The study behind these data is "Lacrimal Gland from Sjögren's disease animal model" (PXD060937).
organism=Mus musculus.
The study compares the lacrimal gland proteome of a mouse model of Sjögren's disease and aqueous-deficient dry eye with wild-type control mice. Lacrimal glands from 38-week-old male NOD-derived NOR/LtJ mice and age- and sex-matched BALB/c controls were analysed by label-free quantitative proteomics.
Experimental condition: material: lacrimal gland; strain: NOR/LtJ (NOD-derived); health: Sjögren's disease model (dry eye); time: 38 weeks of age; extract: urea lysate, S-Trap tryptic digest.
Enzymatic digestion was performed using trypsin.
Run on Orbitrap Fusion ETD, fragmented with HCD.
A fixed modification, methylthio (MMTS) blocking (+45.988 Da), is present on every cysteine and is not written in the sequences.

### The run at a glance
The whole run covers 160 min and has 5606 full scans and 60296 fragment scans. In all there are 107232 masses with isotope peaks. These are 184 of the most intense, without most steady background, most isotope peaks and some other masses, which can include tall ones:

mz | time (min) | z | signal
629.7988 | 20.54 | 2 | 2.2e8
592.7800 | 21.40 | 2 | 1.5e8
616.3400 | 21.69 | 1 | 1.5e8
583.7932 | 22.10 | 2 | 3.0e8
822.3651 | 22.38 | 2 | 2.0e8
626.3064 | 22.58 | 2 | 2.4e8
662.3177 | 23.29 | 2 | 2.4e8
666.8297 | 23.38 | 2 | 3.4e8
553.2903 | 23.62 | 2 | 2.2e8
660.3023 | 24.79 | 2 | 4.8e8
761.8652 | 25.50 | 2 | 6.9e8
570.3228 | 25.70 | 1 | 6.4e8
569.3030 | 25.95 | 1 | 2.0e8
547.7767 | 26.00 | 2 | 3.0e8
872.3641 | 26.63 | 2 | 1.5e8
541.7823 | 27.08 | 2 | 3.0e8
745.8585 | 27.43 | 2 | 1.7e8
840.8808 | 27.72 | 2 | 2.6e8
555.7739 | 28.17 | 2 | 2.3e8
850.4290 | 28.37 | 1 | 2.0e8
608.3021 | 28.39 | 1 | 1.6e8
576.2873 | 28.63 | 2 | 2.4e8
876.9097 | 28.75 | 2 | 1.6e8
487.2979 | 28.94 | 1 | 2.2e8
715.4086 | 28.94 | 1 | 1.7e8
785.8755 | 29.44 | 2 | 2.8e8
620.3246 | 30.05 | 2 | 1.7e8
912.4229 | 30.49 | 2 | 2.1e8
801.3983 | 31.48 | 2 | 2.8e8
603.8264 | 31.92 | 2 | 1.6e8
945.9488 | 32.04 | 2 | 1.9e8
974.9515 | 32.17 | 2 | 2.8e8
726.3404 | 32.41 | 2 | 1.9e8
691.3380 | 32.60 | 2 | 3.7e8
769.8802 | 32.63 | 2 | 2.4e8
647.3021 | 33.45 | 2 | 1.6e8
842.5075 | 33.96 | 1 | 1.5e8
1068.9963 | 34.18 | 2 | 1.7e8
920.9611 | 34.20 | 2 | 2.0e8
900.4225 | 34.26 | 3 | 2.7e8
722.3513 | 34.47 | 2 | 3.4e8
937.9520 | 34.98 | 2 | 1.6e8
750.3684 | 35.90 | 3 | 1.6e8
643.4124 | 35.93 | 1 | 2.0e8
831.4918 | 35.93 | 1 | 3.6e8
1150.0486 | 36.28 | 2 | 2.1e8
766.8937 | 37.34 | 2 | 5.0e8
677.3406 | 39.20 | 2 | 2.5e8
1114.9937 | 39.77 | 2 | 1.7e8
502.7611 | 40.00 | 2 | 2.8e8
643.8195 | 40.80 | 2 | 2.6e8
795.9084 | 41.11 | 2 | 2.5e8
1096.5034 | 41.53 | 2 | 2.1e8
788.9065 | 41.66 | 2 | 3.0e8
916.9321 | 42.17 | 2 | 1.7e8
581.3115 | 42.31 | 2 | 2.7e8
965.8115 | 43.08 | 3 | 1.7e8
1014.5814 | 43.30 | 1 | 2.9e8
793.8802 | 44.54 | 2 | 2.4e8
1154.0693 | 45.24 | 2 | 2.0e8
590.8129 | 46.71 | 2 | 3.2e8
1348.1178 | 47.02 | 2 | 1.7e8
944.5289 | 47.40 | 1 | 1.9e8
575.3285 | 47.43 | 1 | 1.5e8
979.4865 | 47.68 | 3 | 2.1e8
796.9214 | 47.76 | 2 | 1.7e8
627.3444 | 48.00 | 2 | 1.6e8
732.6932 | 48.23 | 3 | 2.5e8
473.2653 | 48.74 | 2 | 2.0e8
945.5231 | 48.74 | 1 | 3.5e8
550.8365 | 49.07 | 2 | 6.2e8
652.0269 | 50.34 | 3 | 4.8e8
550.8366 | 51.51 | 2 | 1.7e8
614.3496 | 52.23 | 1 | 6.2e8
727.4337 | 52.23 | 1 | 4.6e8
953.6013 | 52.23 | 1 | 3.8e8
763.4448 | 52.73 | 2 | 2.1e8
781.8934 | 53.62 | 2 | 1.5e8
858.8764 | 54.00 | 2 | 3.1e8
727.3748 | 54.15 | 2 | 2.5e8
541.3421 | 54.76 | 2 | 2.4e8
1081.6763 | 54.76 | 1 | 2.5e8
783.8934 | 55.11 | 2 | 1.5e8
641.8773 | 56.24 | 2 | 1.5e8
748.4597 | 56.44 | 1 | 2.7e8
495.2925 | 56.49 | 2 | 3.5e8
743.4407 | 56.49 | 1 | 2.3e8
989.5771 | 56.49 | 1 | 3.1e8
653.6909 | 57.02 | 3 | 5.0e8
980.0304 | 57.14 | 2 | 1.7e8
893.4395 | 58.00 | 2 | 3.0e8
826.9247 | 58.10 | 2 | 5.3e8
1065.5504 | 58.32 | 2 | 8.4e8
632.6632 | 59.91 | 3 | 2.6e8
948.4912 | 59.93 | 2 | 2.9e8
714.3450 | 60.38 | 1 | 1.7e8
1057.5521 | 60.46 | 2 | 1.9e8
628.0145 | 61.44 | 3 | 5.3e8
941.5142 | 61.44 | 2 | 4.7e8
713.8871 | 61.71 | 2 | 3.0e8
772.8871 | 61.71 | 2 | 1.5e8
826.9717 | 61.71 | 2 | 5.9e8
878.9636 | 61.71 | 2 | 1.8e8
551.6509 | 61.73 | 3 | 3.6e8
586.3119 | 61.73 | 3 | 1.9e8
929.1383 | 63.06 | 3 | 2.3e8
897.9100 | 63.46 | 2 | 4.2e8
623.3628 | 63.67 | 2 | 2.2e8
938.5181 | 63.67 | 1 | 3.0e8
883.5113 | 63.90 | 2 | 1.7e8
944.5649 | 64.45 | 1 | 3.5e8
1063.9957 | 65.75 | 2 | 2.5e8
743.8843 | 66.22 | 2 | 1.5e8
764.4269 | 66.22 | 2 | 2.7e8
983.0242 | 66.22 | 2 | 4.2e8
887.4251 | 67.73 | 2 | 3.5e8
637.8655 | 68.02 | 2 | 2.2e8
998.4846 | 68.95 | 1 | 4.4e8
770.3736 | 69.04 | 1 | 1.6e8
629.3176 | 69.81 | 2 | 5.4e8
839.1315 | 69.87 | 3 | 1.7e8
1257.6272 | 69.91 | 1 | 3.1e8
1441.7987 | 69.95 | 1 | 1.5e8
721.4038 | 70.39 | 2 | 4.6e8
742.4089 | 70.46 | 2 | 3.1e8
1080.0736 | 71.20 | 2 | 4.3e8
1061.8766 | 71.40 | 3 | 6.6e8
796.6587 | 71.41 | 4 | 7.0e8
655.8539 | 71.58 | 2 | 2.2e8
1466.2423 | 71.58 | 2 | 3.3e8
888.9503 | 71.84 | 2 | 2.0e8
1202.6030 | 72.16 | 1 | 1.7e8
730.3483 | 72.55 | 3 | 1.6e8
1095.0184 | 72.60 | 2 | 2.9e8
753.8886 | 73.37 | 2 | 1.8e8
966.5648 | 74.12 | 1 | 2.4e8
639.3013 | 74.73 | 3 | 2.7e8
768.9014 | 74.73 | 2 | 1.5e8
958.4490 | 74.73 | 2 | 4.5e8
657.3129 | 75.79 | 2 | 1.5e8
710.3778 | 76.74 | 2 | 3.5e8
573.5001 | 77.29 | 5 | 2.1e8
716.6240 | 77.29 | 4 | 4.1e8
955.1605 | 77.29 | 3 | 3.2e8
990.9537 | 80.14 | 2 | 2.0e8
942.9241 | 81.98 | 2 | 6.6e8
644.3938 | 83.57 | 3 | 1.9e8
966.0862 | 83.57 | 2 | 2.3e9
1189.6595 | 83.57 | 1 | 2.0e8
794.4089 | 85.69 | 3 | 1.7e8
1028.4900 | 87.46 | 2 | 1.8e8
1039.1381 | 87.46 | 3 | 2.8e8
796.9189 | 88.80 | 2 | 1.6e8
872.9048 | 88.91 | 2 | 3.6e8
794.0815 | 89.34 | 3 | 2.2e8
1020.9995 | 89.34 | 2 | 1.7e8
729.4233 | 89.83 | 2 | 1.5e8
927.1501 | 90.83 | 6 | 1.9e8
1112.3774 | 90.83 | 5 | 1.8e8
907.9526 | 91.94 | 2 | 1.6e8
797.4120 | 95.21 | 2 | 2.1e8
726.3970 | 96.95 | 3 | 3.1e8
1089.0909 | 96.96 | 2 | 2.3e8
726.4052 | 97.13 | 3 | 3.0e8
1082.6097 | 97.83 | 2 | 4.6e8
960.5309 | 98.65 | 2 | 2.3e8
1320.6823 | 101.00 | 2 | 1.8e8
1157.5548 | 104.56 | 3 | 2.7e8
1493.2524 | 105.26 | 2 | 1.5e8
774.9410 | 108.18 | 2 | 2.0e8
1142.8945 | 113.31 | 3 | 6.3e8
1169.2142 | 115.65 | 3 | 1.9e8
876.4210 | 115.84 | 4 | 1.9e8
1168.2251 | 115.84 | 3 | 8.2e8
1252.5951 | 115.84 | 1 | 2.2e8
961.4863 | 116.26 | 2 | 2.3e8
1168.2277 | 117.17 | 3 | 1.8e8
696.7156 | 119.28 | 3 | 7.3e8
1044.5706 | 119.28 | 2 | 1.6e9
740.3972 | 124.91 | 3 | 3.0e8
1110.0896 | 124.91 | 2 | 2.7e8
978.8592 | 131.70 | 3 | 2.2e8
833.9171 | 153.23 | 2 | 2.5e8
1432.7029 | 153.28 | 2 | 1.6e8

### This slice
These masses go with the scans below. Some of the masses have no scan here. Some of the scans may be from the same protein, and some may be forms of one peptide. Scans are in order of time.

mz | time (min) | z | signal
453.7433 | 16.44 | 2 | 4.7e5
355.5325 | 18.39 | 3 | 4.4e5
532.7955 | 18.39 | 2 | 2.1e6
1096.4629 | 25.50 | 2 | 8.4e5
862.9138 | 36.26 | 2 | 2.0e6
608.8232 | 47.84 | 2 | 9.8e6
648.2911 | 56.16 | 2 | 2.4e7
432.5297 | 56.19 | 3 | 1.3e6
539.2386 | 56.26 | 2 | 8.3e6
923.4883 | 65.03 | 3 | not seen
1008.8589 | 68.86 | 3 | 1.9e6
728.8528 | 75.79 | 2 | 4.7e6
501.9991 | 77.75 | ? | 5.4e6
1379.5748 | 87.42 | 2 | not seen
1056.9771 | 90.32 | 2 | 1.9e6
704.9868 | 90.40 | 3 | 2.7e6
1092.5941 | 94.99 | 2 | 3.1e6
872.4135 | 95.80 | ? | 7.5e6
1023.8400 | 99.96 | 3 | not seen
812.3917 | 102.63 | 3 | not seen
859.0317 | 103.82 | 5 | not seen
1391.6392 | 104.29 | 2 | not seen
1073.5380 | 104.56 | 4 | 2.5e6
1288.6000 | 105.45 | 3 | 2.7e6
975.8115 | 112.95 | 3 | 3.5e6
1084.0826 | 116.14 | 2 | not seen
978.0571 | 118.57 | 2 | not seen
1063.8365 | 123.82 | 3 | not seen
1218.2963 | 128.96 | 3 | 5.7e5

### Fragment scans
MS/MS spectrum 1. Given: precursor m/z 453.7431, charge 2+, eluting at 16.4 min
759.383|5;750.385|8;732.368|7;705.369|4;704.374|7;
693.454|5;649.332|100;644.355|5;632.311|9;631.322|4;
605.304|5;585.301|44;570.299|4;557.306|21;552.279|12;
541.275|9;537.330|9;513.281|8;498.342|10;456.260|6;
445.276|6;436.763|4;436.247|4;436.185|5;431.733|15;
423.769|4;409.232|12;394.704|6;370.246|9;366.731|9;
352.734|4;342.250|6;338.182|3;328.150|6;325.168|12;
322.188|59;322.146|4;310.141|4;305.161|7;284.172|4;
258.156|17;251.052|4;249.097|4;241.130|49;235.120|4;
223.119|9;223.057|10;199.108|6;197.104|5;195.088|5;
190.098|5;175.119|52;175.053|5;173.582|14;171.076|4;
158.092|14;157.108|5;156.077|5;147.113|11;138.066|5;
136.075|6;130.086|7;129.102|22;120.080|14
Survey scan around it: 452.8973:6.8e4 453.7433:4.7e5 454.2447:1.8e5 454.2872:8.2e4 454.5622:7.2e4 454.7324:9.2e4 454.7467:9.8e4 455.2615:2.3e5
Marked peaks:
m/z 175.119: y1+ +R
m/z 322.188: y2+ +F
m/z 552.279: y4+ +TE
m/z 649.332: y5+ +P
m/z 325.168: y5++
m/z 258.156: b2+ +TR
m/z 456.260: b4+ +PT
m/z 585.301: b5+ +E
m/z 732.368: b6+ +F
m/z 157.108: y1-H2O+
m/z 158.092: y1-NH3+
m/z 305.161: y2-NH3+
m/z 631.322: y5-H2O+
m/z 632.311: y5-NH3+
m/z 394.704: y6-NH3++
m/z 241.130: b2-NH3+
m/z 338.182: b3-NH3+
m/z 557.306: a5+
m/z 704.374: a6+
m/z 199.108: internal PT
m/z 310.141: internal PTE-H2O
m/z 328.150: internal PTE
m/z 120.080: Imm-F
Match: TRPTEFR (0.99)
Source protein: Aldehyde dehydrogenase family 3 member B2 (Aldh3b2, E9Q3E1)

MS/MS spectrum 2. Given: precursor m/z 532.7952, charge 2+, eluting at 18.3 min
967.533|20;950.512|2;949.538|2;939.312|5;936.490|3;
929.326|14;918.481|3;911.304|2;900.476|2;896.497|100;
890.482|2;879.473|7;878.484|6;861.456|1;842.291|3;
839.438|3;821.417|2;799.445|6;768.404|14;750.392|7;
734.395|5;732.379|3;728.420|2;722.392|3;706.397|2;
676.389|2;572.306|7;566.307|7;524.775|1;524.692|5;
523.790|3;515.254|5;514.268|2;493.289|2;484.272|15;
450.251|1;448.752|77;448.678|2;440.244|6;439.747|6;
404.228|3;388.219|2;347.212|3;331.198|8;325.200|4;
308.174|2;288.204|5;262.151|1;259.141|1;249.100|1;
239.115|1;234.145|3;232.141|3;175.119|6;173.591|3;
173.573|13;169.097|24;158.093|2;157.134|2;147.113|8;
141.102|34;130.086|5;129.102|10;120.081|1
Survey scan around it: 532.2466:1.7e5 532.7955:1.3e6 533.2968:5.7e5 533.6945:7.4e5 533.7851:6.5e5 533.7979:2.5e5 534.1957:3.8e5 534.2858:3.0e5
Marked peaks:
m/z 147.113: y1+ +K
m/z 234.145: y2+ +S
m/z 331.198: y3+ +P
m/z 388.219: y4+ +G
m/z 572.306: y6+ +PS
m/z 799.445: y8+ +AR
m/z 896.497: y9+ +P
m/z 448.752: y9++
m/z 967.533: y10+ +A
m/z 484.272: y10++
m/z 169.097: b2+ +PA
m/z 493.289: b5+ +PAR
m/z 734.395: b8+ +PSG
m/z 918.481: b10+ +PS
m/z 129.102: y1-H2O+
m/z 130.086: y1-NH3+
m/z 878.484: y9-H2O+
m/z 879.473: y9-NH3+
m/z 439.747: y9-H2O++
m/z 950.512: y10-NH3+
m/z 900.476: b10-H2O+
m/z 141.102: a2+
m/z 706.397: a8+
m/z 890.482: a10+
m/z 523.790: p-H2O++
m/z 325.200: internal PAR
m/z 566.307: internal PARPSG
Match: PAPARPSGPSK (0.99)
Source protein: Coatomer subunit delta (Arcn1, Q5XJY5)

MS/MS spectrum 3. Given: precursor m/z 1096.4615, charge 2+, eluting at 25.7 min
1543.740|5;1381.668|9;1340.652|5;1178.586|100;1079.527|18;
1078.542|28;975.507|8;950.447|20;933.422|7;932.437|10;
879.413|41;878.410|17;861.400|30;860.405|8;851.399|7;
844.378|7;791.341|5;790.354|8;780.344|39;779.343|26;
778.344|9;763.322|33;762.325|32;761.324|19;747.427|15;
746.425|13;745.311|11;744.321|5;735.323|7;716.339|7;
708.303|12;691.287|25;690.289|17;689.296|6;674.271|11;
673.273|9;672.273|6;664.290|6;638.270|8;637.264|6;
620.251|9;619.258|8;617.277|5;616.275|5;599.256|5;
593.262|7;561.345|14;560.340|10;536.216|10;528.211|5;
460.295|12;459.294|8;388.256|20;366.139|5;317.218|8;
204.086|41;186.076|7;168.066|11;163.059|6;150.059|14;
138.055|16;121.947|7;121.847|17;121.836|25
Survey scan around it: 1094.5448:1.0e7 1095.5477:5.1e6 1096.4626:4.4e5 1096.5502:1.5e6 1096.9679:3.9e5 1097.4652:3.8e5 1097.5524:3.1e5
Marked peaks:
m/z 388.256: y4+
Match: YENGCAYFHEEEREGLAK at M+1 (0.50); YEN[Deamidated]GCAYFHEEEREGLAK (0.10)
The extra dalton could be deamidation or an isotope peak.
Source protein: Pyridoxal-dependent decarboxylase domain-containing protein 1 (Pdxdc1, Q99K01), if the peptide is right

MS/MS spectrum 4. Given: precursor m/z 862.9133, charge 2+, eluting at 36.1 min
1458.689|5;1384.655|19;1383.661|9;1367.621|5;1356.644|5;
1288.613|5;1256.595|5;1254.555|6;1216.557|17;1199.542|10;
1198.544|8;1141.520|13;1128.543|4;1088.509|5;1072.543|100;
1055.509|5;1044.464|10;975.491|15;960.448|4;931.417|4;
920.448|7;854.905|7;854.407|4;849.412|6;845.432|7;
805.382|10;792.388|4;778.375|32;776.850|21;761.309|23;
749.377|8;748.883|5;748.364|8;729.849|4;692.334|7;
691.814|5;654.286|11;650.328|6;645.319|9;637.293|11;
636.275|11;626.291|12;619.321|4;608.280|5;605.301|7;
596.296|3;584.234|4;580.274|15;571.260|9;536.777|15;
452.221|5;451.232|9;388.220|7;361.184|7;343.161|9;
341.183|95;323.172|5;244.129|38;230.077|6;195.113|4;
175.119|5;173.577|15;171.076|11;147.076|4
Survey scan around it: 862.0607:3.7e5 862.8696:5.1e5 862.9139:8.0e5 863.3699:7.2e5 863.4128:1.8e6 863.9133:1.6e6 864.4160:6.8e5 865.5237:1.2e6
Marked peaks:
m/z 175.119: y1+ +R
m/z 748.364: y6+
m/z 805.382: y7+ +G
m/z 230.077: b3+ +GDG
m/z 692.334: b7+
m/z 920.448: b9+ +LD
m/z 854.407: p-NH3++
m/z 854.905: p-NH3++ iso1
Match: GDGSIVYLDGDRTNSR (0.60)
Source protein: Deubiquitinating protein VCPIP1 (Vcpip1, Q8CDG3), if the peptide is right
Further peaks fit a co-eluting peptide: NDISSHPPVEGSYAPR/2 at m/z 863.41, with b3+ 343.161, y6+ 650.328, b6+ 654.286, y9+ 975.491, y10+ 1072.543, y13+ 1383.661

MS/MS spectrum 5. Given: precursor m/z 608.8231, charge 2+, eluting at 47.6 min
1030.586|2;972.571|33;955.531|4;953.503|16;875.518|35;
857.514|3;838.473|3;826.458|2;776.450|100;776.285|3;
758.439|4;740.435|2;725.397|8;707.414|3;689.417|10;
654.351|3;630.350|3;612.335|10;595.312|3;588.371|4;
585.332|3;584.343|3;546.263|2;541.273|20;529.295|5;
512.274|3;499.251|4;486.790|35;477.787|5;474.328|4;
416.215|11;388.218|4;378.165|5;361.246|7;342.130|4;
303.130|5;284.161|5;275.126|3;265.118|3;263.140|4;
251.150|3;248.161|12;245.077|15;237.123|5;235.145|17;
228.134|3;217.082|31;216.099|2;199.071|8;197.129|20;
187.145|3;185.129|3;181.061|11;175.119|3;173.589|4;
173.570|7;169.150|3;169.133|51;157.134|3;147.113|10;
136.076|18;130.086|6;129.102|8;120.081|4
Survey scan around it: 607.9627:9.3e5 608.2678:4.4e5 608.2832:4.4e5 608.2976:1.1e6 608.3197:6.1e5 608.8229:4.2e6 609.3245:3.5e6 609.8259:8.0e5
Marked peaks:
m/z 147.113: y1+ +K
m/z 248.161: y2+ +T
m/z 361.246: y3+ +L
m/z 474.328: y4+ +L
m/z 588.371: y5+ +N
m/z 689.417: y6+ +T
m/z 776.450: y7+ +S
m/z 875.518: y8+ +V
m/z 972.571: y9+ +P
m/z 486.790: y9++
m/z 245.077: b2+ +DE
m/z 342.130: b3+ +P
m/z 129.102: y1-H2O+
m/z 130.086: y1-NH3+
m/z 758.439: y7-H2O+
m/z 857.514: y8-H2O+
m/z 477.787: y9-H2O++
m/z 217.082: a2+
m/z 169.133: internal PV-CO
m/z 197.129: internal PV
m/z 216.099: internal TN
m/z 228.134: internal NL
m/z 284.161: internal PVS
m/z 303.130: internal STN
m/z 416.215: internal STNL
m/z 499.251: internal PVSTN
m/z 612.335: internal PVSTNL
Match: DEPVSTNLLTK (0.99)
Source protein: Aldehyde dehydrogenase family 3 member B2 (Aldh3b2, E9Q3E1) (or a close relative)

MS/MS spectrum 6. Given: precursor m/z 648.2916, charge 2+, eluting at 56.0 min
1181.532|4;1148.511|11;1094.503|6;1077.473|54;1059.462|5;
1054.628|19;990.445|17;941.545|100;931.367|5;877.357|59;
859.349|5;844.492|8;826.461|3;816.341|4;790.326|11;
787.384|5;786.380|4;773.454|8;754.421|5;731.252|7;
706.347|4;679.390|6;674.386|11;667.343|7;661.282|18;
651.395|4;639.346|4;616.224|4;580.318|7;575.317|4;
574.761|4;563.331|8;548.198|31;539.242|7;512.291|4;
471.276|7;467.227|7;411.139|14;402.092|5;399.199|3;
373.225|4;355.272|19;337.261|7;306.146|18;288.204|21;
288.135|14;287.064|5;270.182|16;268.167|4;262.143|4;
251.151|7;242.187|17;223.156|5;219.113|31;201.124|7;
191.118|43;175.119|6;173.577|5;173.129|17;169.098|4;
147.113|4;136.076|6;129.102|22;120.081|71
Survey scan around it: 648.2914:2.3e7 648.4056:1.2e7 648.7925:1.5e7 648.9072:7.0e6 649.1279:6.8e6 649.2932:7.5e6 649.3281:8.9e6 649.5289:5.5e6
Marked peaks:
m/z 147.113: y1+ +K
m/z 262.143: y2+ +D
m/z 411.139: y3+ +C
m/z 548.198: y4+ +H
m/z 661.282: y5+ +L
m/z 790.326: y6+ +E
m/z 877.357: y7+ +S
m/z 990.445: y8+ +L
m/z 1077.473: y9+ +S
m/z 539.242: y9++
m/z 1148.511: y10+ +A
m/z 574.761: y10++
m/z 219.113: b2+ +FA
m/z 306.146: b3+ +S
m/z 129.102: y1-H2O+
m/z 859.349: y7-H2O+
m/z 1059.462: y9-H2O+
m/z 288.135: b3-H2O+
m/z 191.118: a2+
m/z 173.129: internal SL-CO
m/z 201.124: internal SL
m/z 223.156: internal LH-CO
m/z 251.151: internal LH
m/z 287.064: internal HC
m/z 402.092: internal HCD
m/z 467.227: internal SELH
m/z 120.081: Imm-F
Match: FASLSELHCDK (0.99)
Source protein: Hemoglobin subunit beta-1 (Hbb-b1, P02088) (or a close relative)

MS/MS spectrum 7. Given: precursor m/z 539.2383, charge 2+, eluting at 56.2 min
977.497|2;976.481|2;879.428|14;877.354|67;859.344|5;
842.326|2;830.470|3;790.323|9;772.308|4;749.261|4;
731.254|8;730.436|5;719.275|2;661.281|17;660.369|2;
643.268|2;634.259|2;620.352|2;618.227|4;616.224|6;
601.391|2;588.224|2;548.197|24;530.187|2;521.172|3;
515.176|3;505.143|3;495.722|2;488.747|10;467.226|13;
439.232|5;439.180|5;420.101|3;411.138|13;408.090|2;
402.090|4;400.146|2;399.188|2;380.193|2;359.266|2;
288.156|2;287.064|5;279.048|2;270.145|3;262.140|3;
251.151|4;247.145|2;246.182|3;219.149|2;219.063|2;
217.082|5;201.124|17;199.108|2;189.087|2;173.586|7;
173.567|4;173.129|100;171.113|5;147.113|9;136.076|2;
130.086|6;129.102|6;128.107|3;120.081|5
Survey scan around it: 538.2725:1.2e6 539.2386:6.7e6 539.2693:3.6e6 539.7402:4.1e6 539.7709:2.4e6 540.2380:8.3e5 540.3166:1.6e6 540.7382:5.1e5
Relative to scan 6, the neutral mass is about 218.11 Da lighter. The peaks in common include that scan's y1+, y2+, y3+, y4+, y5+, y6+ and y7+.
Marked peaks:
m/z 147.113: y1+ +K
m/z 262.140: y2+ +D
m/z 411.138: y3+ +C
m/z 548.197: y4+ +H
m/z 661.281: y5+ +L
m/z 790.323: y6+ +E
m/z 877.354: y7+ +S
m/z 439.180: y7++
m/z 495.722: y8++ +L
m/z 201.124: b2+ +SL
m/z 288.156: b3+ +S
m/z 129.102: y1-H2O+
m/z 130.086: y1-NH3+
m/z 530.187: y4-H2O+
m/z 643.268: y5-H2O+
m/z 772.308: y6-H2O+
m/z 859.344: y7-H2O+
m/z 270.145: b3-H2O+
m/z 399.188: b4-H2O+
m/z 173.129: a2+
m/z 189.087: internal SE-CO
m/z 217.082: internal SE
m/z 251.151: internal LH
m/z 287.064: internal HC
m/z 380.193: internal ELH
m/z 400.146: internal LHC
m/z 402.090: internal HCD
m/z 467.226: internal SELH
m/z 515.176: internal LHCD
Match: SLSELHCDK (0.99)
Source protein: Hemoglobin subunit beta-1 (Hbb-b1, P02088) (or a close relative)

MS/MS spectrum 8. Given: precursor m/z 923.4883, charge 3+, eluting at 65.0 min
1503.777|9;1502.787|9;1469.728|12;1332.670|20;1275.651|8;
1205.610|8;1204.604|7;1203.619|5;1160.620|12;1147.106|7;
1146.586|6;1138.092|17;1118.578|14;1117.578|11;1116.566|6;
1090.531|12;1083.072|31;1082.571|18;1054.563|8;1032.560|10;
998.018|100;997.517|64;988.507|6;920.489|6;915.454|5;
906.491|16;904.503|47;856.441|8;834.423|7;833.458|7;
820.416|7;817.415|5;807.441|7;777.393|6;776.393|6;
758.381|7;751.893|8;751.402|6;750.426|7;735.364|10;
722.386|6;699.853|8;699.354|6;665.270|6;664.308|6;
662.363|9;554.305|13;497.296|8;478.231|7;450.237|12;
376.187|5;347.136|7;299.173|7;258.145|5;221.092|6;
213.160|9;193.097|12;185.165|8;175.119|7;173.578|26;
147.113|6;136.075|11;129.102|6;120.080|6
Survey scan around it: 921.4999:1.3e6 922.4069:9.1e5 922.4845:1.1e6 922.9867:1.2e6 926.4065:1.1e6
Marked peaks: no assignments
Match: none found

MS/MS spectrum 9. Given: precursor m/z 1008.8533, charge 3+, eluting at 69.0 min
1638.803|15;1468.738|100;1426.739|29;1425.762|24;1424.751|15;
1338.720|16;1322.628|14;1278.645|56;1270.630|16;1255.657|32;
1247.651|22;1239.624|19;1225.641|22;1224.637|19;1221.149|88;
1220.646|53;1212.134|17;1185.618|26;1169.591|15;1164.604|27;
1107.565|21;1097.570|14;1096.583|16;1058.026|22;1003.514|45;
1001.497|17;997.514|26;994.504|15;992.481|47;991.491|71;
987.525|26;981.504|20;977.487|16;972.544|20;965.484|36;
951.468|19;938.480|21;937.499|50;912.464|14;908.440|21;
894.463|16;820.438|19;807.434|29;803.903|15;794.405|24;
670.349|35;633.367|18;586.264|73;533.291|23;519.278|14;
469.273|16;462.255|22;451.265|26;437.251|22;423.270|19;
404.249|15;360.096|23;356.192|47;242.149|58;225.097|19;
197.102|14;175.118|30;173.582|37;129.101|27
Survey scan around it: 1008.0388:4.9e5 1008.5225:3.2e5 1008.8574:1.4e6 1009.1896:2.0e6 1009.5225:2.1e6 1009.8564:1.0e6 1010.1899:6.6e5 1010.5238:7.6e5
Marked peaks:
m/z 404.249: y3+ +KEK
m/z 519.278: y4+ +D
m/z 820.438: y7+ +STL
m/z 1096.583: y9+ +YI
m/z 1224.637: y11+ +GA
m/z 1424.751: y13+ +SL
m/z 1185.618: y22++
m/z 1278.645: y24++ +GE
m/z 242.149: b2+ +IQ
m/z 356.192: b3+ +N
m/z 469.273: b4+ +I
m/z 129.101: y1-H2O+
m/z 451.265: b4-H2O+
m/z 1225.641: y11+ iso1
m/z 1425.762: y13+ iso1
Match: IQNIGEQ[Deamidated]GHMALLGHSLGAYISTLDKEK (0.50)
Source protein: Pyridoxal-dependent decarboxylase domain-containing protein 1 (Pdxdc1, Q99K01), if the peptide is right

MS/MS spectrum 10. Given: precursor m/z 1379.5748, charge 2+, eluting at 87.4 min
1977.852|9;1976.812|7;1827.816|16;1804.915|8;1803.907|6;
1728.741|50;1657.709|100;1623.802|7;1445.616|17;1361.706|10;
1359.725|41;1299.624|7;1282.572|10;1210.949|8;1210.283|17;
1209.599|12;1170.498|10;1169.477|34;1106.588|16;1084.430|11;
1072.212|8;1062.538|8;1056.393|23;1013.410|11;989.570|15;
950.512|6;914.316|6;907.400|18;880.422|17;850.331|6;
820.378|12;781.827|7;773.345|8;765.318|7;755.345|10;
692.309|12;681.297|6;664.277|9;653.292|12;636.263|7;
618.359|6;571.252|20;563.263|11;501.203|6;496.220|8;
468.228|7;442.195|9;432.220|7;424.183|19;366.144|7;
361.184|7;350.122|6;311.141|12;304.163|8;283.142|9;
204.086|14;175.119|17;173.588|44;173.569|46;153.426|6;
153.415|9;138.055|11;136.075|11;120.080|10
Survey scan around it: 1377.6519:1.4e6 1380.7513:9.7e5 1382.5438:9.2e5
Marked peaks:
m/z 175.119: y1+ +R
m/z 304.163: y2+ +E
m/z 432.220: y3+ +Q
m/z 563.263: y4+ +M
m/z 692.309: y5+ +E
m/z 820.378: y6+ +Q
m/z 907.400: y7+ +S
m/z 1056.393: y8+ +C
m/z 1169.477: y9+ +L
m/z 1282.572: y10+ +I
m/z 1445.616: y11+ +Y
m/z 1657.709: y13+ +PD
m/z 1728.741: y14+ +A
m/z 1827.816: y15+ +V
m/z 1976.812: y16+ +C
m/z 311.141: b2+ +YF
m/z 496.220: b4+ +NA
m/z 681.297: b6+ +GQ
m/z 664.277: b6-NH3+
m/z 765.318: b7-NH3+
m/z 914.316: b8-NH3+
m/z 1084.430: b10-NH3+
m/z 283.142: a2+
m/z 468.228: a4+
m/z 350.122: internal TCV
m/z 120.080: Imm-F
m/z 136.075: Imm-Y
Match: YFNAGQTCVAPDYILCSQEMQER (0.99)
Source protein: Aldehyde dehydrogenase family 3 member B2 (Aldh3b2, E9Q3E1) (or a close relative)

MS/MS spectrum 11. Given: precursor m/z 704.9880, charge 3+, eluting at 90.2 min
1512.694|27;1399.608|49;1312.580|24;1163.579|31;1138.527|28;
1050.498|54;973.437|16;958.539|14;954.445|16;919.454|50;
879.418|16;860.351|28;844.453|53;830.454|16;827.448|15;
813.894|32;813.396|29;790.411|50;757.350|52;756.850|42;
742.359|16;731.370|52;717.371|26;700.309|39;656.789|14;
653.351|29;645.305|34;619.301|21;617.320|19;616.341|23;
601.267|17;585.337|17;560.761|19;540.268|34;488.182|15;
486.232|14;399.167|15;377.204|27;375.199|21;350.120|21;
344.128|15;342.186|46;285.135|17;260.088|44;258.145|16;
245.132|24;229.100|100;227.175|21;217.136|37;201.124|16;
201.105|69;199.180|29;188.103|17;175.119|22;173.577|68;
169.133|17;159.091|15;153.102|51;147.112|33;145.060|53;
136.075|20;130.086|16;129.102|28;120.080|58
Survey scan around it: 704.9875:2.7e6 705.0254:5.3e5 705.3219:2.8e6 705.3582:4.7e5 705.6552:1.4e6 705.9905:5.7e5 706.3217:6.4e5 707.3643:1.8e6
Marked peaks:
m/z 147.112: y1+ +K
m/z 377.204: y3+ +TE
m/z 540.268: y4+ +Y
m/z 653.351: y5+ +L
m/z 790.411: y6+ +H
m/z 919.454: y7+ +E
m/z 1050.498: y8+ +M
m/z 1163.579: y9+ +L
m/z 1312.580: y10+ +C
m/z 656.789: y10++
m/z 1399.608: y11+ +S
m/z 700.309: y11++
m/z 1512.694: y12+ +L
m/z 756.850: y12++
m/z 813.396: y13++ +I
m/z 145.060: b2+ +SG
m/z 260.088: b3+ +D
m/z 488.182: b5+ +PM
m/z 601.267: b6+ +I
m/z 129.102: y1-H2O+
m/z 130.086: y1-NH3+
m/z 258.145: y2-H2O+
m/z 342.186: internal PMI
m/z 344.128: internal DPM
m/z 350.120: internal LSC
m/z 136.075: Imm-Y
m/z 757.350: y12++ iso1
m/z 813.894: y13++ iso1
Match: SGDPMILSCLMEHLYTEK (0.99)
Source protein: Golgi apparatus protein 1 (Glg1, Q61543)
Further peaks fit a co-eluting peptide: VPWDFPPDTTLLDLQNNK/3 at m/z 705.02, with y3+ 375.199, y5+ 616.341, b5+ 645.305, y6+ 731.370, b6+ 742.359, y7+ 844.453

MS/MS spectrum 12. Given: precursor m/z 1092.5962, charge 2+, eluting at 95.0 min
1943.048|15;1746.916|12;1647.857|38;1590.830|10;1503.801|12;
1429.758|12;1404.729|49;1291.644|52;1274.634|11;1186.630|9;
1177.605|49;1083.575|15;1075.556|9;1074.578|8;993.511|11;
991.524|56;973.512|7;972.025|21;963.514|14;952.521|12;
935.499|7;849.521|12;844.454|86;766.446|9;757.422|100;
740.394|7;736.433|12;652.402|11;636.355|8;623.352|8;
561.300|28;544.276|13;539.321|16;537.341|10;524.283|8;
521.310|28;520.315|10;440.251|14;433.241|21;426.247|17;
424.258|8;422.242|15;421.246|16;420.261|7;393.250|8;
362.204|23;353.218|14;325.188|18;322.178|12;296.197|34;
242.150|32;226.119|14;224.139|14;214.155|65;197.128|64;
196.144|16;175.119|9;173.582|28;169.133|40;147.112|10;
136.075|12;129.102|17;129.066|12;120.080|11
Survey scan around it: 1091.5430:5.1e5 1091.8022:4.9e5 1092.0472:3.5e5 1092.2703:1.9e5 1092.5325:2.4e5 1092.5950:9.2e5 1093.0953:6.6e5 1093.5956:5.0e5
Marked peaks:
m/z 147.112: y1+ +K
m/z 362.204: y3+ +SQ
m/z 433.241: y4+ +A
m/z 561.300: y5+ +Q
m/z 757.422: y7+ +PV
m/z 844.454: y8+ +S
m/z 991.524: y9+ +F
m/z 1177.605: y10+ +W
m/z 1291.644: y11+ +N
m/z 1404.729: y12+ +L
m/z 1503.801: y13+ +V
m/z 1590.830: y14+ +S
m/z 1647.857: y15+ +G
m/z 1746.916: y16+ +V
m/z 1943.048: y18+ +PV
m/z 972.025: y18++
m/z 242.150: b2+ +QI
m/z 537.341: b5+ +PVV
m/z 129.102: y1-H2O+
m/z 544.276: y5-NH3+
m/z 740.394: y7-NH3+
m/z 973.512: y9-H2O+
m/z 963.514: y18-NH3++
m/z 224.139: b2-H2O+
m/z 322.178: b3-NH3+
m/z 420.261: b4-H2O+
m/z 421.246: b4-NH3+
m/z 520.315: b5-NH3+
m/z 214.155: a2+
m/z 169.133: internal PV-CO
m/z 197.128: internal PV
m/z 296.197: internal PVV
m/z 325.188: internal PVQ
m/z 353.218: internal PVVG
m/z 440.251: internal PVVGS
m/z 539.321: internal PVVGSV
m/z 120.080: Imm-F
Match: QIPVVGSVLNWFSPVQASQK (0.99)
Source protein: Pyridoxal-dependent decarboxylase domain-containing protein 1 (Pdxdc1, Q99K01)

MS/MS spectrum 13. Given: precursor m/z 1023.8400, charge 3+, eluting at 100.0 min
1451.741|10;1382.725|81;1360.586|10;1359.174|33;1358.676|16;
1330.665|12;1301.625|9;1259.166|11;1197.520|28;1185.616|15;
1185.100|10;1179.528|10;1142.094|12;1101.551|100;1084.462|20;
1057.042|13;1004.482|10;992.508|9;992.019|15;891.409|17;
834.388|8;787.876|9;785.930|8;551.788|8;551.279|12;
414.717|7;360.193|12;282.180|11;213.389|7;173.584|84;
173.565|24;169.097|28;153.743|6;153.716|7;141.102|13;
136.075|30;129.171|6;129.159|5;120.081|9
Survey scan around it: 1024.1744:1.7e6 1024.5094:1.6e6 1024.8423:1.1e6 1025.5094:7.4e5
Marked peaks:
m/z 834.388: y9+
m/z 891.409: y10+ +G
m/z 1101.551: y12+ +PL
m/z 551.279: y12++
m/z 1382.725: y15+ +PAL
m/z 1197.520: b13+
m/z 1360.586: b14+ +Y
m/z 173.584: y3-NH3++
m/z 141.102: internal PA-CO
m/z 169.097: internal PA
m/z 282.180: internal LPA
m/z 120.081: Imm-F
m/z 136.075: Imm-Y
Match: TSSGGFGGNDGFLYLTLPALPLGGVGNSGMGR (0.60)
Source protein: Aldehyde dehydrogenase family 3 member B2 (Aldh3b2, E9Q3E1), if the peptide is right

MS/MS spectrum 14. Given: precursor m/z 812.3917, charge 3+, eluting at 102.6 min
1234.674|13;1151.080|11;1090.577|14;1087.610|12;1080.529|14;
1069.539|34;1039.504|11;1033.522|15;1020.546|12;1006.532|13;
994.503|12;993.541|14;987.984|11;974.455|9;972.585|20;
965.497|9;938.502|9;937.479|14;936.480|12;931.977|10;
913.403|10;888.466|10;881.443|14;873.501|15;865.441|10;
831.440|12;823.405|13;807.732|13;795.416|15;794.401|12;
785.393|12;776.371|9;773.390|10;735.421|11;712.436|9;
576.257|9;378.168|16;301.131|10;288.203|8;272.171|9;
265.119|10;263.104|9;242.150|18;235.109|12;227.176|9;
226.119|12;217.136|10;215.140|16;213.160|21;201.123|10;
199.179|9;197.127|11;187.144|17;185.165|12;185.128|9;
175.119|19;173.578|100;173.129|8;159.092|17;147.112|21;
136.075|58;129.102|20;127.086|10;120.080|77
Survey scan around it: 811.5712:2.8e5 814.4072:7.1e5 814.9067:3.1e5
Marked peaks: no assignments
Match: none found

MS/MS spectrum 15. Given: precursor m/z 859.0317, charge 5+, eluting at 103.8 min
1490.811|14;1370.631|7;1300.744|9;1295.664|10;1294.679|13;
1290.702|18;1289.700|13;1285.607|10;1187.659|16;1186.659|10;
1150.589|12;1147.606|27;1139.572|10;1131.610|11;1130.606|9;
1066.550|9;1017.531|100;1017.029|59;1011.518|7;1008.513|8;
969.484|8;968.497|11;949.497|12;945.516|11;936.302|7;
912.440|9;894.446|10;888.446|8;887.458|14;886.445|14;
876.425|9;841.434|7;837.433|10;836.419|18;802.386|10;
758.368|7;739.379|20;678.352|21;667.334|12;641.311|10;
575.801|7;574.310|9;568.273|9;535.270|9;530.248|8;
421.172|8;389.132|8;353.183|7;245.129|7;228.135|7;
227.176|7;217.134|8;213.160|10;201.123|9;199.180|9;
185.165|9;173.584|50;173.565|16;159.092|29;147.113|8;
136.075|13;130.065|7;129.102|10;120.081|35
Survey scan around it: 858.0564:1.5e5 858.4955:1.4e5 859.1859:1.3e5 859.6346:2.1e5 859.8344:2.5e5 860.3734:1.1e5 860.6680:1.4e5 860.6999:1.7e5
Marked peaks:
m/z 147.113: y1+ +K
m/z 535.270: y4+ +HHN
m/z 836.419: y7+ +GIM
m/z 949.497: y8+ +L
m/z 1147.606: y10+ +PT
m/z 574.310: y10++
m/z 1294.679: y11+ +F
m/z 968.497: y17++
m/z 1017.029: y18++ +P
m/z 678.352: y18+++
m/z 1066.550: y19++ +V
m/z 912.440: b10+
m/z 1011.518: b11+ +V
m/z 1139.572: b12+ +Q
m/z 129.102: y1-H2O+
m/z 1008.513: y18-NH3++
m/z 894.446: b10-H2O+
m/z 353.183: internal PPAS
m/z 389.132: internal ADSD
m/z 421.172: internal SFAD
m/z 568.273: internal PEAAAQ
m/z 120.081: Imm-F
m/z 159.092: Imm-W
m/z 1017.531: y18++ iso1
Match: GSTPEAAAQVVQWVSFADSDIVPPASTWVFPTLGIMHHNK (0.90)
Source protein: Elongation factor 1-gamma (Eef1g, Q9D8N0)

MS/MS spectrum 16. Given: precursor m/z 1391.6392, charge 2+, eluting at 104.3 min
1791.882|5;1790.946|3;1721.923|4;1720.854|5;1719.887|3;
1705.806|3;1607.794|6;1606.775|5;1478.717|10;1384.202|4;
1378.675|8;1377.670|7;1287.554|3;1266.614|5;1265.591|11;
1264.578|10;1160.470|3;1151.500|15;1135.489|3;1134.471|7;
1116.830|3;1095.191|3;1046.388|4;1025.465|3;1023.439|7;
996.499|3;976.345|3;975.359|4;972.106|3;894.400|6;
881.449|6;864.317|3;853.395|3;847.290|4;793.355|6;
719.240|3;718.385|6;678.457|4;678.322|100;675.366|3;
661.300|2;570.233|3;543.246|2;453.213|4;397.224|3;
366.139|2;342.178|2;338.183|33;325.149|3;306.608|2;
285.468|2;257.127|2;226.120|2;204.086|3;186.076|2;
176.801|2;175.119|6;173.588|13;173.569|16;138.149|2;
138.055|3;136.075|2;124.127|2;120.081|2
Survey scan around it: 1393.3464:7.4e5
Marked peaks:
m/z 175.119: y1+ +R
m/z 338.183: y2+ +Y
m/z 453.213: y3+ +D
m/z 678.322: y6+ +PGA
m/z 793.355: y7+ +D
m/z 894.400: y8+ +T
m/z 1023.439: y9+ +E
m/z 1151.500: y10+ +Q
m/z 1264.578: y11+ +I
m/z 1377.670: y12+ +L
m/z 1478.717: y13+ +T
m/z 1606.775: y14+ +Q
m/z 342.178: b4+
m/z 864.317: b8+
m/z 661.300: y6-NH3+
m/z 1134.471: y10-NH3+
m/z 325.149: b4-NH3+
m/z 570.233: b6-NH3+
m/z 719.240: b7-NH3+
m/z 847.290: b8-NH3+
m/z 975.359: b9-NH3+
m/z 1046.388: b10-NH3+
m/z 226.120: internal PGA
m/z 257.127: internal QQ
m/z 136.075: Imm-Y
m/z 1265.591: y11+ iso1
m/z 1378.675: y12+ iso1
Match: GNLGMNCQQALQTLIQETDPGADYR (0.90)
Source protein: Golgi apparatus protein 1 (Glg1, Q61543)

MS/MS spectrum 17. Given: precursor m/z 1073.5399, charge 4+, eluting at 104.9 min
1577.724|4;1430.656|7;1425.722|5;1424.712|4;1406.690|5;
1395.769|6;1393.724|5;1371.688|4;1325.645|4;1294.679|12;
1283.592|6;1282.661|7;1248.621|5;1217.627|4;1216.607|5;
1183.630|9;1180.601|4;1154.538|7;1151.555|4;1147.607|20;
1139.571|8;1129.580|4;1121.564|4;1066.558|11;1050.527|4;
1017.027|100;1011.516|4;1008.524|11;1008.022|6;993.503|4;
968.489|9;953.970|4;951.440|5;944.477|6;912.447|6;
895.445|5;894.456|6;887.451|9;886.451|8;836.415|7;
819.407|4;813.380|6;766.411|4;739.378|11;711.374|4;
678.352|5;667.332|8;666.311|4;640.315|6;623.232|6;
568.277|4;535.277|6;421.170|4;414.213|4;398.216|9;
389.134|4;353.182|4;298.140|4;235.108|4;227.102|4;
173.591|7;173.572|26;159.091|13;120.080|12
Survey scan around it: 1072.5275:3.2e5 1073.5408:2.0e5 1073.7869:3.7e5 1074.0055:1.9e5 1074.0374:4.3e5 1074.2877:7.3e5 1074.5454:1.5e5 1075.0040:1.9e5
Same neutral mass as scan 15, at another charge. Shared peaks include scan 15's y4+, y7+, y10+, y11+, y17++, y18++, y18+++ and y19++.
Marked peaks:
m/z 398.216: y3+ +HNK
m/z 535.277: y4+ +H
m/z 666.311: y5+ +M
m/z 836.415: y7+ +GI
m/z 1147.607: y10+ +PTL
m/z 1294.679: y11+ +F
m/z 1393.724: y12+ +V
m/z 968.489: y17++
m/z 1017.027: y18++ +P
m/z 678.352: y18+++
m/z 1066.558: y19++ +V
m/z 711.374: y19+++
m/z 1180.601: y21++ +DI
m/z 813.380: b9+
m/z 912.447: b10+ +V
m/z 1011.516: b11+ +V
m/z 1139.571: b12+ +Q
m/z 1325.645: b13+ +W
m/z 1424.712: b14+ +V
m/z 819.407: y7-NH3+
m/z 1129.580: y10-H2O+
m/z 1008.022: y18-H2O++
m/z 1008.524: y18-NH3++
m/z 1425.722: y26-NH3++
m/z 993.503: b11-H2O+
m/z 1121.564: b12-H2O+
m/z 1406.690: b14-H2O+
m/z 227.102: internal PE
m/z 235.108: internal SF
m/z 298.140: internal PEA
m/z 353.182: internal PPAS
m/z 414.213: internal VQW
m/z 421.170: internal SFAD
m/z 120.080: Imm-F
m/z 159.091: Imm-W
Match: GSTPEAAAQVVQWVSFADSDIVPPASTWVFPTLGIMHHNK (0.90)
Source protein: Elongation factor 1-gamma (Eef1g, Q9D8N0)

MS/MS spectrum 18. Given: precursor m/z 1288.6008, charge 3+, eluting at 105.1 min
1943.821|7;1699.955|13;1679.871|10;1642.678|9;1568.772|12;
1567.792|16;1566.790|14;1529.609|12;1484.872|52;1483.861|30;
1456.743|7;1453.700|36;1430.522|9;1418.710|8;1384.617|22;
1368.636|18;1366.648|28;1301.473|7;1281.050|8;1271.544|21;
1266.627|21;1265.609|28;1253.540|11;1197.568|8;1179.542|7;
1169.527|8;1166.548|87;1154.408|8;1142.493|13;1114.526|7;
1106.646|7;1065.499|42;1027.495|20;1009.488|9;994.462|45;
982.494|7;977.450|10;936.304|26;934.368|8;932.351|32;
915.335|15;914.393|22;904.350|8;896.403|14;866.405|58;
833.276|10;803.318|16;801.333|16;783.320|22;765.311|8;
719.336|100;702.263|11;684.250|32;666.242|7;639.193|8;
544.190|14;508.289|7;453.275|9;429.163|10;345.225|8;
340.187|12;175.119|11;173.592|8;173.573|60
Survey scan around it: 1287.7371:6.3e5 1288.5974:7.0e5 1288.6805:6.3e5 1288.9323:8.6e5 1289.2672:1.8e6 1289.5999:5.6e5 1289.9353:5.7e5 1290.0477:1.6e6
Marked peaks:
m/z 175.119: y1+ +R
m/z 345.225: y3+ +GL
m/z 719.336: y7+
m/z 866.405: y8+ +F
m/z 994.462: y9+ +Q
m/z 1065.499: y10+ +A
m/z 1166.548: y11+ +T
m/z 1265.609: y12+ +V
m/z 1366.648: y13+ +T
m/z 1453.700: y14+ +S
m/z 1566.790: y15+ +L
m/z 1679.871: y16+ +L
m/z 803.318: b7+
m/z 932.351: b8+ +E
m/z 1142.493: b10+ +PI
m/z 1271.544: b11+ +E
m/z 1384.617: b12+ +I
m/z 977.450: y9-NH3+
m/z 915.335: b8-NH3+
m/z 1253.540: b11-H2O+
m/z 340.187: internal EPI
m/z 429.163: internal PSED
m/z 453.275: internal PIEI
m/z 544.190: internal PSEDD
m/z 1567.792: y15+ iso1
Match: VTEDENDEPIEIPSEDDGTVLLSTVTAQFPGACGLR (0.90)
Source protein: TAR DNA-binding protein 43 (Tardbp, Q921F2)

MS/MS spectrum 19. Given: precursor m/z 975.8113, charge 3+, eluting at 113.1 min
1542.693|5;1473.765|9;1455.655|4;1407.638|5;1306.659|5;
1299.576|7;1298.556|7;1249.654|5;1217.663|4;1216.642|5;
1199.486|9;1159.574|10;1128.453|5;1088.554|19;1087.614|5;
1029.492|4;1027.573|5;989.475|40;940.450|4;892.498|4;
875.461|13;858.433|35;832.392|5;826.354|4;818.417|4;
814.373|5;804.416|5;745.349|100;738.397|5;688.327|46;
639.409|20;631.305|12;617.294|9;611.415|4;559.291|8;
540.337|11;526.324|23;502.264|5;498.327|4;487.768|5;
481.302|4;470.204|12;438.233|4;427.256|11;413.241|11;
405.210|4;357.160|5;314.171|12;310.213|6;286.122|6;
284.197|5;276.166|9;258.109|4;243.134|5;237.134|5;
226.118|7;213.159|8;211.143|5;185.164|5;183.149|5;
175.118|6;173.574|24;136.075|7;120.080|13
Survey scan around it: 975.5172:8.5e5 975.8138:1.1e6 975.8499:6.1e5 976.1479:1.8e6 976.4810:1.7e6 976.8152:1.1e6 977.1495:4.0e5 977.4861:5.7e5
Marked peaks:
m/z 175.118: y1+ +R
m/z 276.166: y2+ +T
m/z 405.210: y3+ +E
m/z 631.305: y5+ +PE
m/z 688.327: y6+ +G
m/z 745.349: y7+ +G
m/z 858.433: y8+ +L
m/z 989.475: y9+ +M
m/z 1088.554: y10+ +V
m/z 1159.574: y11+ +A
m/z 1306.659: y12+ +F
m/z 1455.655: y13+ +C
m/z 1542.693: y14+ +S
m/z 213.159: b2+ +VL
m/z 284.197: b3+ +A
m/z 413.241: b4+ +E
m/z 526.324: b5+ +L
m/z 639.409: b6+ +L
m/z 1027.573: b9+ +PQY
m/z 185.164: a2+
m/z 498.327: a5+
m/z 611.415: a6+
m/z 183.149: internal LP-CO
m/z 211.143: internal LP
m/z 226.118: internal PQ
m/z 243.134: internal EL
m/z 314.171: internal LAE
m/z 427.256: internal LAEL
m/z 502.264: internal LPQY
m/z 617.294: internal PQYLD
m/z 120.080: Imm-F
m/z 136.075: Imm-Y
Match: VLAELLPQYLDQSCFAVMLGGPEETR (0.99)
Source protein: Aldehyde dehydrogenase family 3 member B2 (Aldh3b2, E9Q3E1)

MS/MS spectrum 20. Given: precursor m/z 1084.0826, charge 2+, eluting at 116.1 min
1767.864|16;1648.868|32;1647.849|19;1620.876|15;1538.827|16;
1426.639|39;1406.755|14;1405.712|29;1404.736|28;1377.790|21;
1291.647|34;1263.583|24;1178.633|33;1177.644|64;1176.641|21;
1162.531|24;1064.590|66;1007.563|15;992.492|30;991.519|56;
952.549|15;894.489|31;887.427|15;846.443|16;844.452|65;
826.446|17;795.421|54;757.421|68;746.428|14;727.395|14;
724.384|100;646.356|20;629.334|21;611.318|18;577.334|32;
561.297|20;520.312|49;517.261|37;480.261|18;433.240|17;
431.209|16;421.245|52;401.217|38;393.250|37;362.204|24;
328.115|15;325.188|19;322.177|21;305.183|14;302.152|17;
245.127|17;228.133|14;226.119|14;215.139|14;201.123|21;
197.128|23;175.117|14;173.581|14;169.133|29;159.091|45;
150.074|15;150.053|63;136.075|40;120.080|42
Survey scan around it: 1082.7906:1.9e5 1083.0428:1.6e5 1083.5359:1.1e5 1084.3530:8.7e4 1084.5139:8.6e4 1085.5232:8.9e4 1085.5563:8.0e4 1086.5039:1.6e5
Compared with scan 12, this peptide measures about 17.03 Da lighter. The peaks in common include scan 12's y4+, y5+, y7+, y8+, y9+, y11+, y12+ and y15+. Moved by the same mass: that scan's b5+ to 520.312.
Marked peaks:
m/z 362.204: y3+ +SQK
m/z 433.240: y4+ +A
m/z 561.297: y5+ +Q
m/z 757.421: y7+ +PV
m/z 844.452: y8+ +S
m/z 991.519: y9+ +F
m/z 1291.647: y11+ +NW
m/z 1404.736: y12+ +L
m/z 1647.849: y15+ +GSV
m/z 322.177: b3+ +[Gln->pyro-Glu]-QIP
m/z 421.245: b4+ +V
m/z 520.312: b5+ +V
m/z 577.334: b6+ +G
m/z 1176.641: b11+
m/z 826.446: y8-H2O+
m/z 646.356: b7-H2O+
m/z 197.128: a2+
m/z 393.250: a4+
m/z 325.188: internal PVQ
m/z 611.318: internal PVQASQ
m/z 120.080: Imm-F
m/z 159.091: Imm-W
Match: [Gln->pyro-Glu]-QIPVVGSVLNWFSPVQASQK (0.99)
Source protein: Pyridoxal-dependent decarboxylase domain-containing protein 1 (Pdxdc1, Q99K01)

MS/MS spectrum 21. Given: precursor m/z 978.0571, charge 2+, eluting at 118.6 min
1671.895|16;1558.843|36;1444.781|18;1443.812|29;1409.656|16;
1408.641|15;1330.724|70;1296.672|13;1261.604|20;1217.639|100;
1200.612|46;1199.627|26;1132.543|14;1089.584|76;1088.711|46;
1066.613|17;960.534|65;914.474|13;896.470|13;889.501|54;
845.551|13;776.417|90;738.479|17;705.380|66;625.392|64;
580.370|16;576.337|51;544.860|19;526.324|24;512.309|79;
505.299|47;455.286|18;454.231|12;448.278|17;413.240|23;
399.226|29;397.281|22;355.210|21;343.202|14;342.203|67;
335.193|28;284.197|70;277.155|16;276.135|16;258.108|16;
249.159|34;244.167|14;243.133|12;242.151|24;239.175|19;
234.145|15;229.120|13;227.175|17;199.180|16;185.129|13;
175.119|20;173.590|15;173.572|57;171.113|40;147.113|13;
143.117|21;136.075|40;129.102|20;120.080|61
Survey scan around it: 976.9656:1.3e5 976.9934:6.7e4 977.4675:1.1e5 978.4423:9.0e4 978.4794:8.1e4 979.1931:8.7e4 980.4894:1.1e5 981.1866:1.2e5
Marked peaks:
m/z 147.113: y1+ +K
m/z 234.145: y2+ +S
m/z 335.193: y3+ +T
m/z 448.278: y4+ +L
m/z 505.299: y5+ +G
m/z 576.337: y6+ +A
m/z 705.380: y7+ +E
m/z 776.417: y8+ +A
m/z 889.501: y9+ +L
m/z 960.534: y10+ +A
m/z 1089.584: y11+ +E
m/z 1217.639: y12+ +Q
m/z 1330.724: y13+ +L
m/z 1443.812: y14+ +L
m/z 1558.843: y15+ +D
m/z 171.113: b2+ +AV
m/z 284.197: b3+ +I
m/z 397.281: b4+ +L
m/z 512.309: b5+ +D
m/z 625.392: b6+ +L
m/z 738.479: b7+ +L
m/z 1066.613: b10+ +QEA
m/z 129.102: y1-H2O+
m/z 1199.627: y12-H2O+
m/z 1200.612: y12-NH3+
m/z 143.117: a2+
m/z 185.129: internal AL
m/z 199.180: internal IL-CO
m/z 227.175: internal IL
m/z 229.120: internal LD
m/z 242.151: internal LQ
m/z 258.108: internal QE
m/z 342.203: internal ILD
m/z 455.286: internal ILDL
Match: AVILDLLQEALAEAGLTSK (0.99)
Source protein: tRNA N6-adenosine threonylcarbamoyltransferase (Osgep, Q8BWU5)

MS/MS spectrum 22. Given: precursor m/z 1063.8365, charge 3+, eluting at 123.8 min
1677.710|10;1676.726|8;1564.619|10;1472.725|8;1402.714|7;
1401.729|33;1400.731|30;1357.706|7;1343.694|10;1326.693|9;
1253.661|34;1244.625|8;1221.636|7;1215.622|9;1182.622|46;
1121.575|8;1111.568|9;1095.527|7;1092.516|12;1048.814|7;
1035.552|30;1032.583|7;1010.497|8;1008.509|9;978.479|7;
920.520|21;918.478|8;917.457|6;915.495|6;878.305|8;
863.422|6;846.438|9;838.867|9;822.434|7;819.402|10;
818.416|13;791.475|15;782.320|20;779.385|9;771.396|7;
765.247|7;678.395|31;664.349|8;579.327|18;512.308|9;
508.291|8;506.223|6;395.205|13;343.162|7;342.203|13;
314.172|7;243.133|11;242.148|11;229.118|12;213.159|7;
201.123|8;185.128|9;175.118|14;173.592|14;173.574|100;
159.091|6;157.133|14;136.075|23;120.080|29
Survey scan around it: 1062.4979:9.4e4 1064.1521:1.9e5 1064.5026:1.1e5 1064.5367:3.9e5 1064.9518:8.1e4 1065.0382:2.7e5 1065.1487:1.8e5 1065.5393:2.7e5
Marked peaks:
m/z 175.118: y1+ +R
m/z 395.205: y3+ +GY
m/z 508.291: y4+ +L
m/z 579.327: y5+ +A
m/z 678.395: y6+ +V
m/z 791.475: y7+ +I
m/z 920.520: y8+ +E
m/z 1035.552: y9+ +D
m/z 1182.622: y10+ +F
m/z 1253.661: y11+ +A
m/z 1400.731: y12+ +F
m/z 185.128: b2+ +AL
m/z 314.172: b3+ +E
m/z 782.320: b13++
m/z 1676.726: b14+ +L
m/z 838.867: b14++
m/z 1010.497: y17-H2O++
m/z 157.133: a2+
m/z 201.123: internal IS
m/z 213.159: internal IV
m/z 229.118: internal DL
m/z 243.133: internal LE
m/z 342.203: internal DLI
m/z 120.080: Imm-F
m/z 136.075: Imm-Y
m/z 1401.729: y12+ iso1
Match: ALEENEISEHCFDLIFAFDEIVALGYR (0.99)
Source protein: Coatomer subunit delta (Arcn1, Q5XJY5)

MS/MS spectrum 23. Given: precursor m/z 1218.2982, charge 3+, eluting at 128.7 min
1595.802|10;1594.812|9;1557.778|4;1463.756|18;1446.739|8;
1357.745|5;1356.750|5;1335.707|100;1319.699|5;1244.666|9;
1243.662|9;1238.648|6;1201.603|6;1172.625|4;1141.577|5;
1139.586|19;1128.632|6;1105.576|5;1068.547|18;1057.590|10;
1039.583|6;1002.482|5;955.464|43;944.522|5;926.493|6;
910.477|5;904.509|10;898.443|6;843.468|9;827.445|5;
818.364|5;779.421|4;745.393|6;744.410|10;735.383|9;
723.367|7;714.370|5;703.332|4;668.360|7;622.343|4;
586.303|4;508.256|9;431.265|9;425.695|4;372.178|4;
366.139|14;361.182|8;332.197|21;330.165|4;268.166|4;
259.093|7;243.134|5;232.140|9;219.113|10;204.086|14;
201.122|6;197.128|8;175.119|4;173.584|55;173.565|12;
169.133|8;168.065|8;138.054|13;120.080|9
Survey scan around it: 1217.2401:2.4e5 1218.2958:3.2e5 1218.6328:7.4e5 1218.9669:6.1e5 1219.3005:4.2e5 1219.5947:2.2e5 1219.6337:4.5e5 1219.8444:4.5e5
Marked peaks:
m/z 175.119: y1+ +R
m/z 232.140: y2+ +G
m/z 361.182: y3+ +E
m/z 508.256: y4+ +F
m/z 735.383: y6+ +NL
m/z 898.443: y7+ +Y
m/z 955.464: y8+ +G
m/z 1068.547: y9+ +L
m/z 1139.586: y10+ +A
m/z 1238.648: y11+ +V
m/z 1335.707: y12+ +P
m/z 668.360: y12++
m/z 1463.756: y13+ +Q
m/z 1594.812: y14+ +M
m/z 219.113: b2+ +AF
m/z 332.197: b3+ +L
m/z 431.265: b4+ +V
m/z 744.410: b7+ +GQQ
m/z 843.468: b8+ +V
m/z 944.522: b9+ +T
m/z 1057.590: b10+ +L
m/z 1128.632: b11+ +A
m/z 1243.662: b12+ +D
m/z 1356.750: b13+ +L
m/z 1446.739: y13-NH3+
m/z 1039.583: b10-H2O+
m/z 169.133: internal PV-CO
m/z 197.128: internal PV
m/z 201.122: internal VT
m/z 243.134: internal LE
m/z 259.093: internal EE
m/z 268.166: internal PVA
m/z 330.165: internal SLE
m/z 372.178: internal LEE
m/z 120.080: Imm-F
m/z 1244.666: b12+ iso1
m/z 1357.745: b13+ iso1
m/z 1595.802: y14+ iso1
Match: AFLVGQQVTLADLMSLEELMQPVALGYNLFEGR (0.99)
Source protein: Glutathione S-transferase theta-2 (Gstt2, Q61133)

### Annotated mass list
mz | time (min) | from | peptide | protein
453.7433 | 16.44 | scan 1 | TRPTEFR | Aldh3b2
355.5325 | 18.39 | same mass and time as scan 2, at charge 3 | PAPARPSGPSK | Arcn1
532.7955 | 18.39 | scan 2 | PAPARPSGPSK | Arcn1
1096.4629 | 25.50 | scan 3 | YENGCAYFHEEEREGLAK at M+1 (uncertain) | Pdxdc1, if the peptide is right
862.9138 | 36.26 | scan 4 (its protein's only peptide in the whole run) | GDGSIVYLDGDRTNSR (uncertain) | Vcpip1, if the peptide is right (rests on one peptide)
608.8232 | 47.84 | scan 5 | DEPVSTNLLTK | Aldh3b2 (or a close relative)
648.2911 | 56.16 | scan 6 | FASLSELHCDK | Hbb-b1 (or a close relative)
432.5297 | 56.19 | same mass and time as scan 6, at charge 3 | FASLSELHCDK | Hbb-b1 (or a close relative)
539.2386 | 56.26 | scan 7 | SLSELHCDK | Hbb-b1 (or a close relative)
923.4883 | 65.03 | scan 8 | unknown | -
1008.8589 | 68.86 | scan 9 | IQNIGEQ[Deamidated]GHMALLGHSLGAYISTLDKEK (uncertain) | Pdxdc1, if the peptide is right
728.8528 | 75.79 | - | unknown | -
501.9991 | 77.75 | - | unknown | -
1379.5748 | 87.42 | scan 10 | YFNAGQTCVAPDYILCSQEMQER | Aldh3b2 (or a close relative)
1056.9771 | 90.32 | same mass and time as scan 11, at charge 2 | SGDPMILSCLMEHLYTEK | Glg1
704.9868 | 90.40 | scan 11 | SGDPMILSCLMEHLYTEK | Glg1
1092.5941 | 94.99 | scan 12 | QIPVVGSVLNWFSPVQASQK | Pdxdc1
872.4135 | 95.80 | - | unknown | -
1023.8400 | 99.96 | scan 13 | TSSGGFGGNDGFLYLTLPALPLGGVGNSGMGR (uncertain) | Aldh3b2, if the peptide is right
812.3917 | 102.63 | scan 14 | unknown | -
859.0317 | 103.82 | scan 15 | GSTPEAAAQVVQWVSFADSDIVPPASTWVFPTLGIMHHNK | Eef1g
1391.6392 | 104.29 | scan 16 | GNLGMNCQQALQTLIQETDPGADYR | Glg1
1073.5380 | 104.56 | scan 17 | GSTPEAAAQVVQWVSFADSDIVPPASTWVFPTLGIMHHNK | Eef1g
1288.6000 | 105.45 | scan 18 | VTEDENDEPIEIPSEDDGTVLLSTVTAQFPGACGLR | Tardbp
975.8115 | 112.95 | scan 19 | VLAELLPQYLDQSCFAVMLGGPEETR | Aldh3b2
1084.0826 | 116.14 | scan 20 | [Gln->pyro-Glu]-QIPVVGSVLNWFSPVQASQK | Pdxdc1
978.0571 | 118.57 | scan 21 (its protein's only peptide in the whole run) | AVILDLLQEALAEAGLTSK | Osgep (rests on one peptide)
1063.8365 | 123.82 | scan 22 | ALEENEISEHCFDLIFAFDEIVALGYR | Arcn1
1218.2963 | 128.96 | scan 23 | AFLVGQQVTLADLMSLEELMQPVALGYNLFEGR | Gstt2

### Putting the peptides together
- Scans 1, 5, 10 and 19: 4 peptides of Aldehyde dehydrogenase family 3 member B2 (Aldh3b2, E9Q3E1). These scans cover residues 33-39, 97-107, 162-187 and 250-272 of its 479 residues. 2 of the peptides could also come from a close relative. Scan 13 may belong here too.
- Scans 2 and 22: 2 peptides of Coatomer subunit delta (Arcn1, Q5XJY5). These scans cover residues 96-122 and 214-224 of its 511 residues.
- Scans 6 and 7: 2 peptides of Hemoglobin subunit beta-1 (Hbb-b1, P02088). These scans cover residues 86-96 of its 147 residues. Each could also come from a close relative.
- Scans 11 and 16: 2 peptides of Golgi apparatus protein 1 (Glg1, Q61543). These scans cover residues 470-494 and 516-533 of its 1175 residues.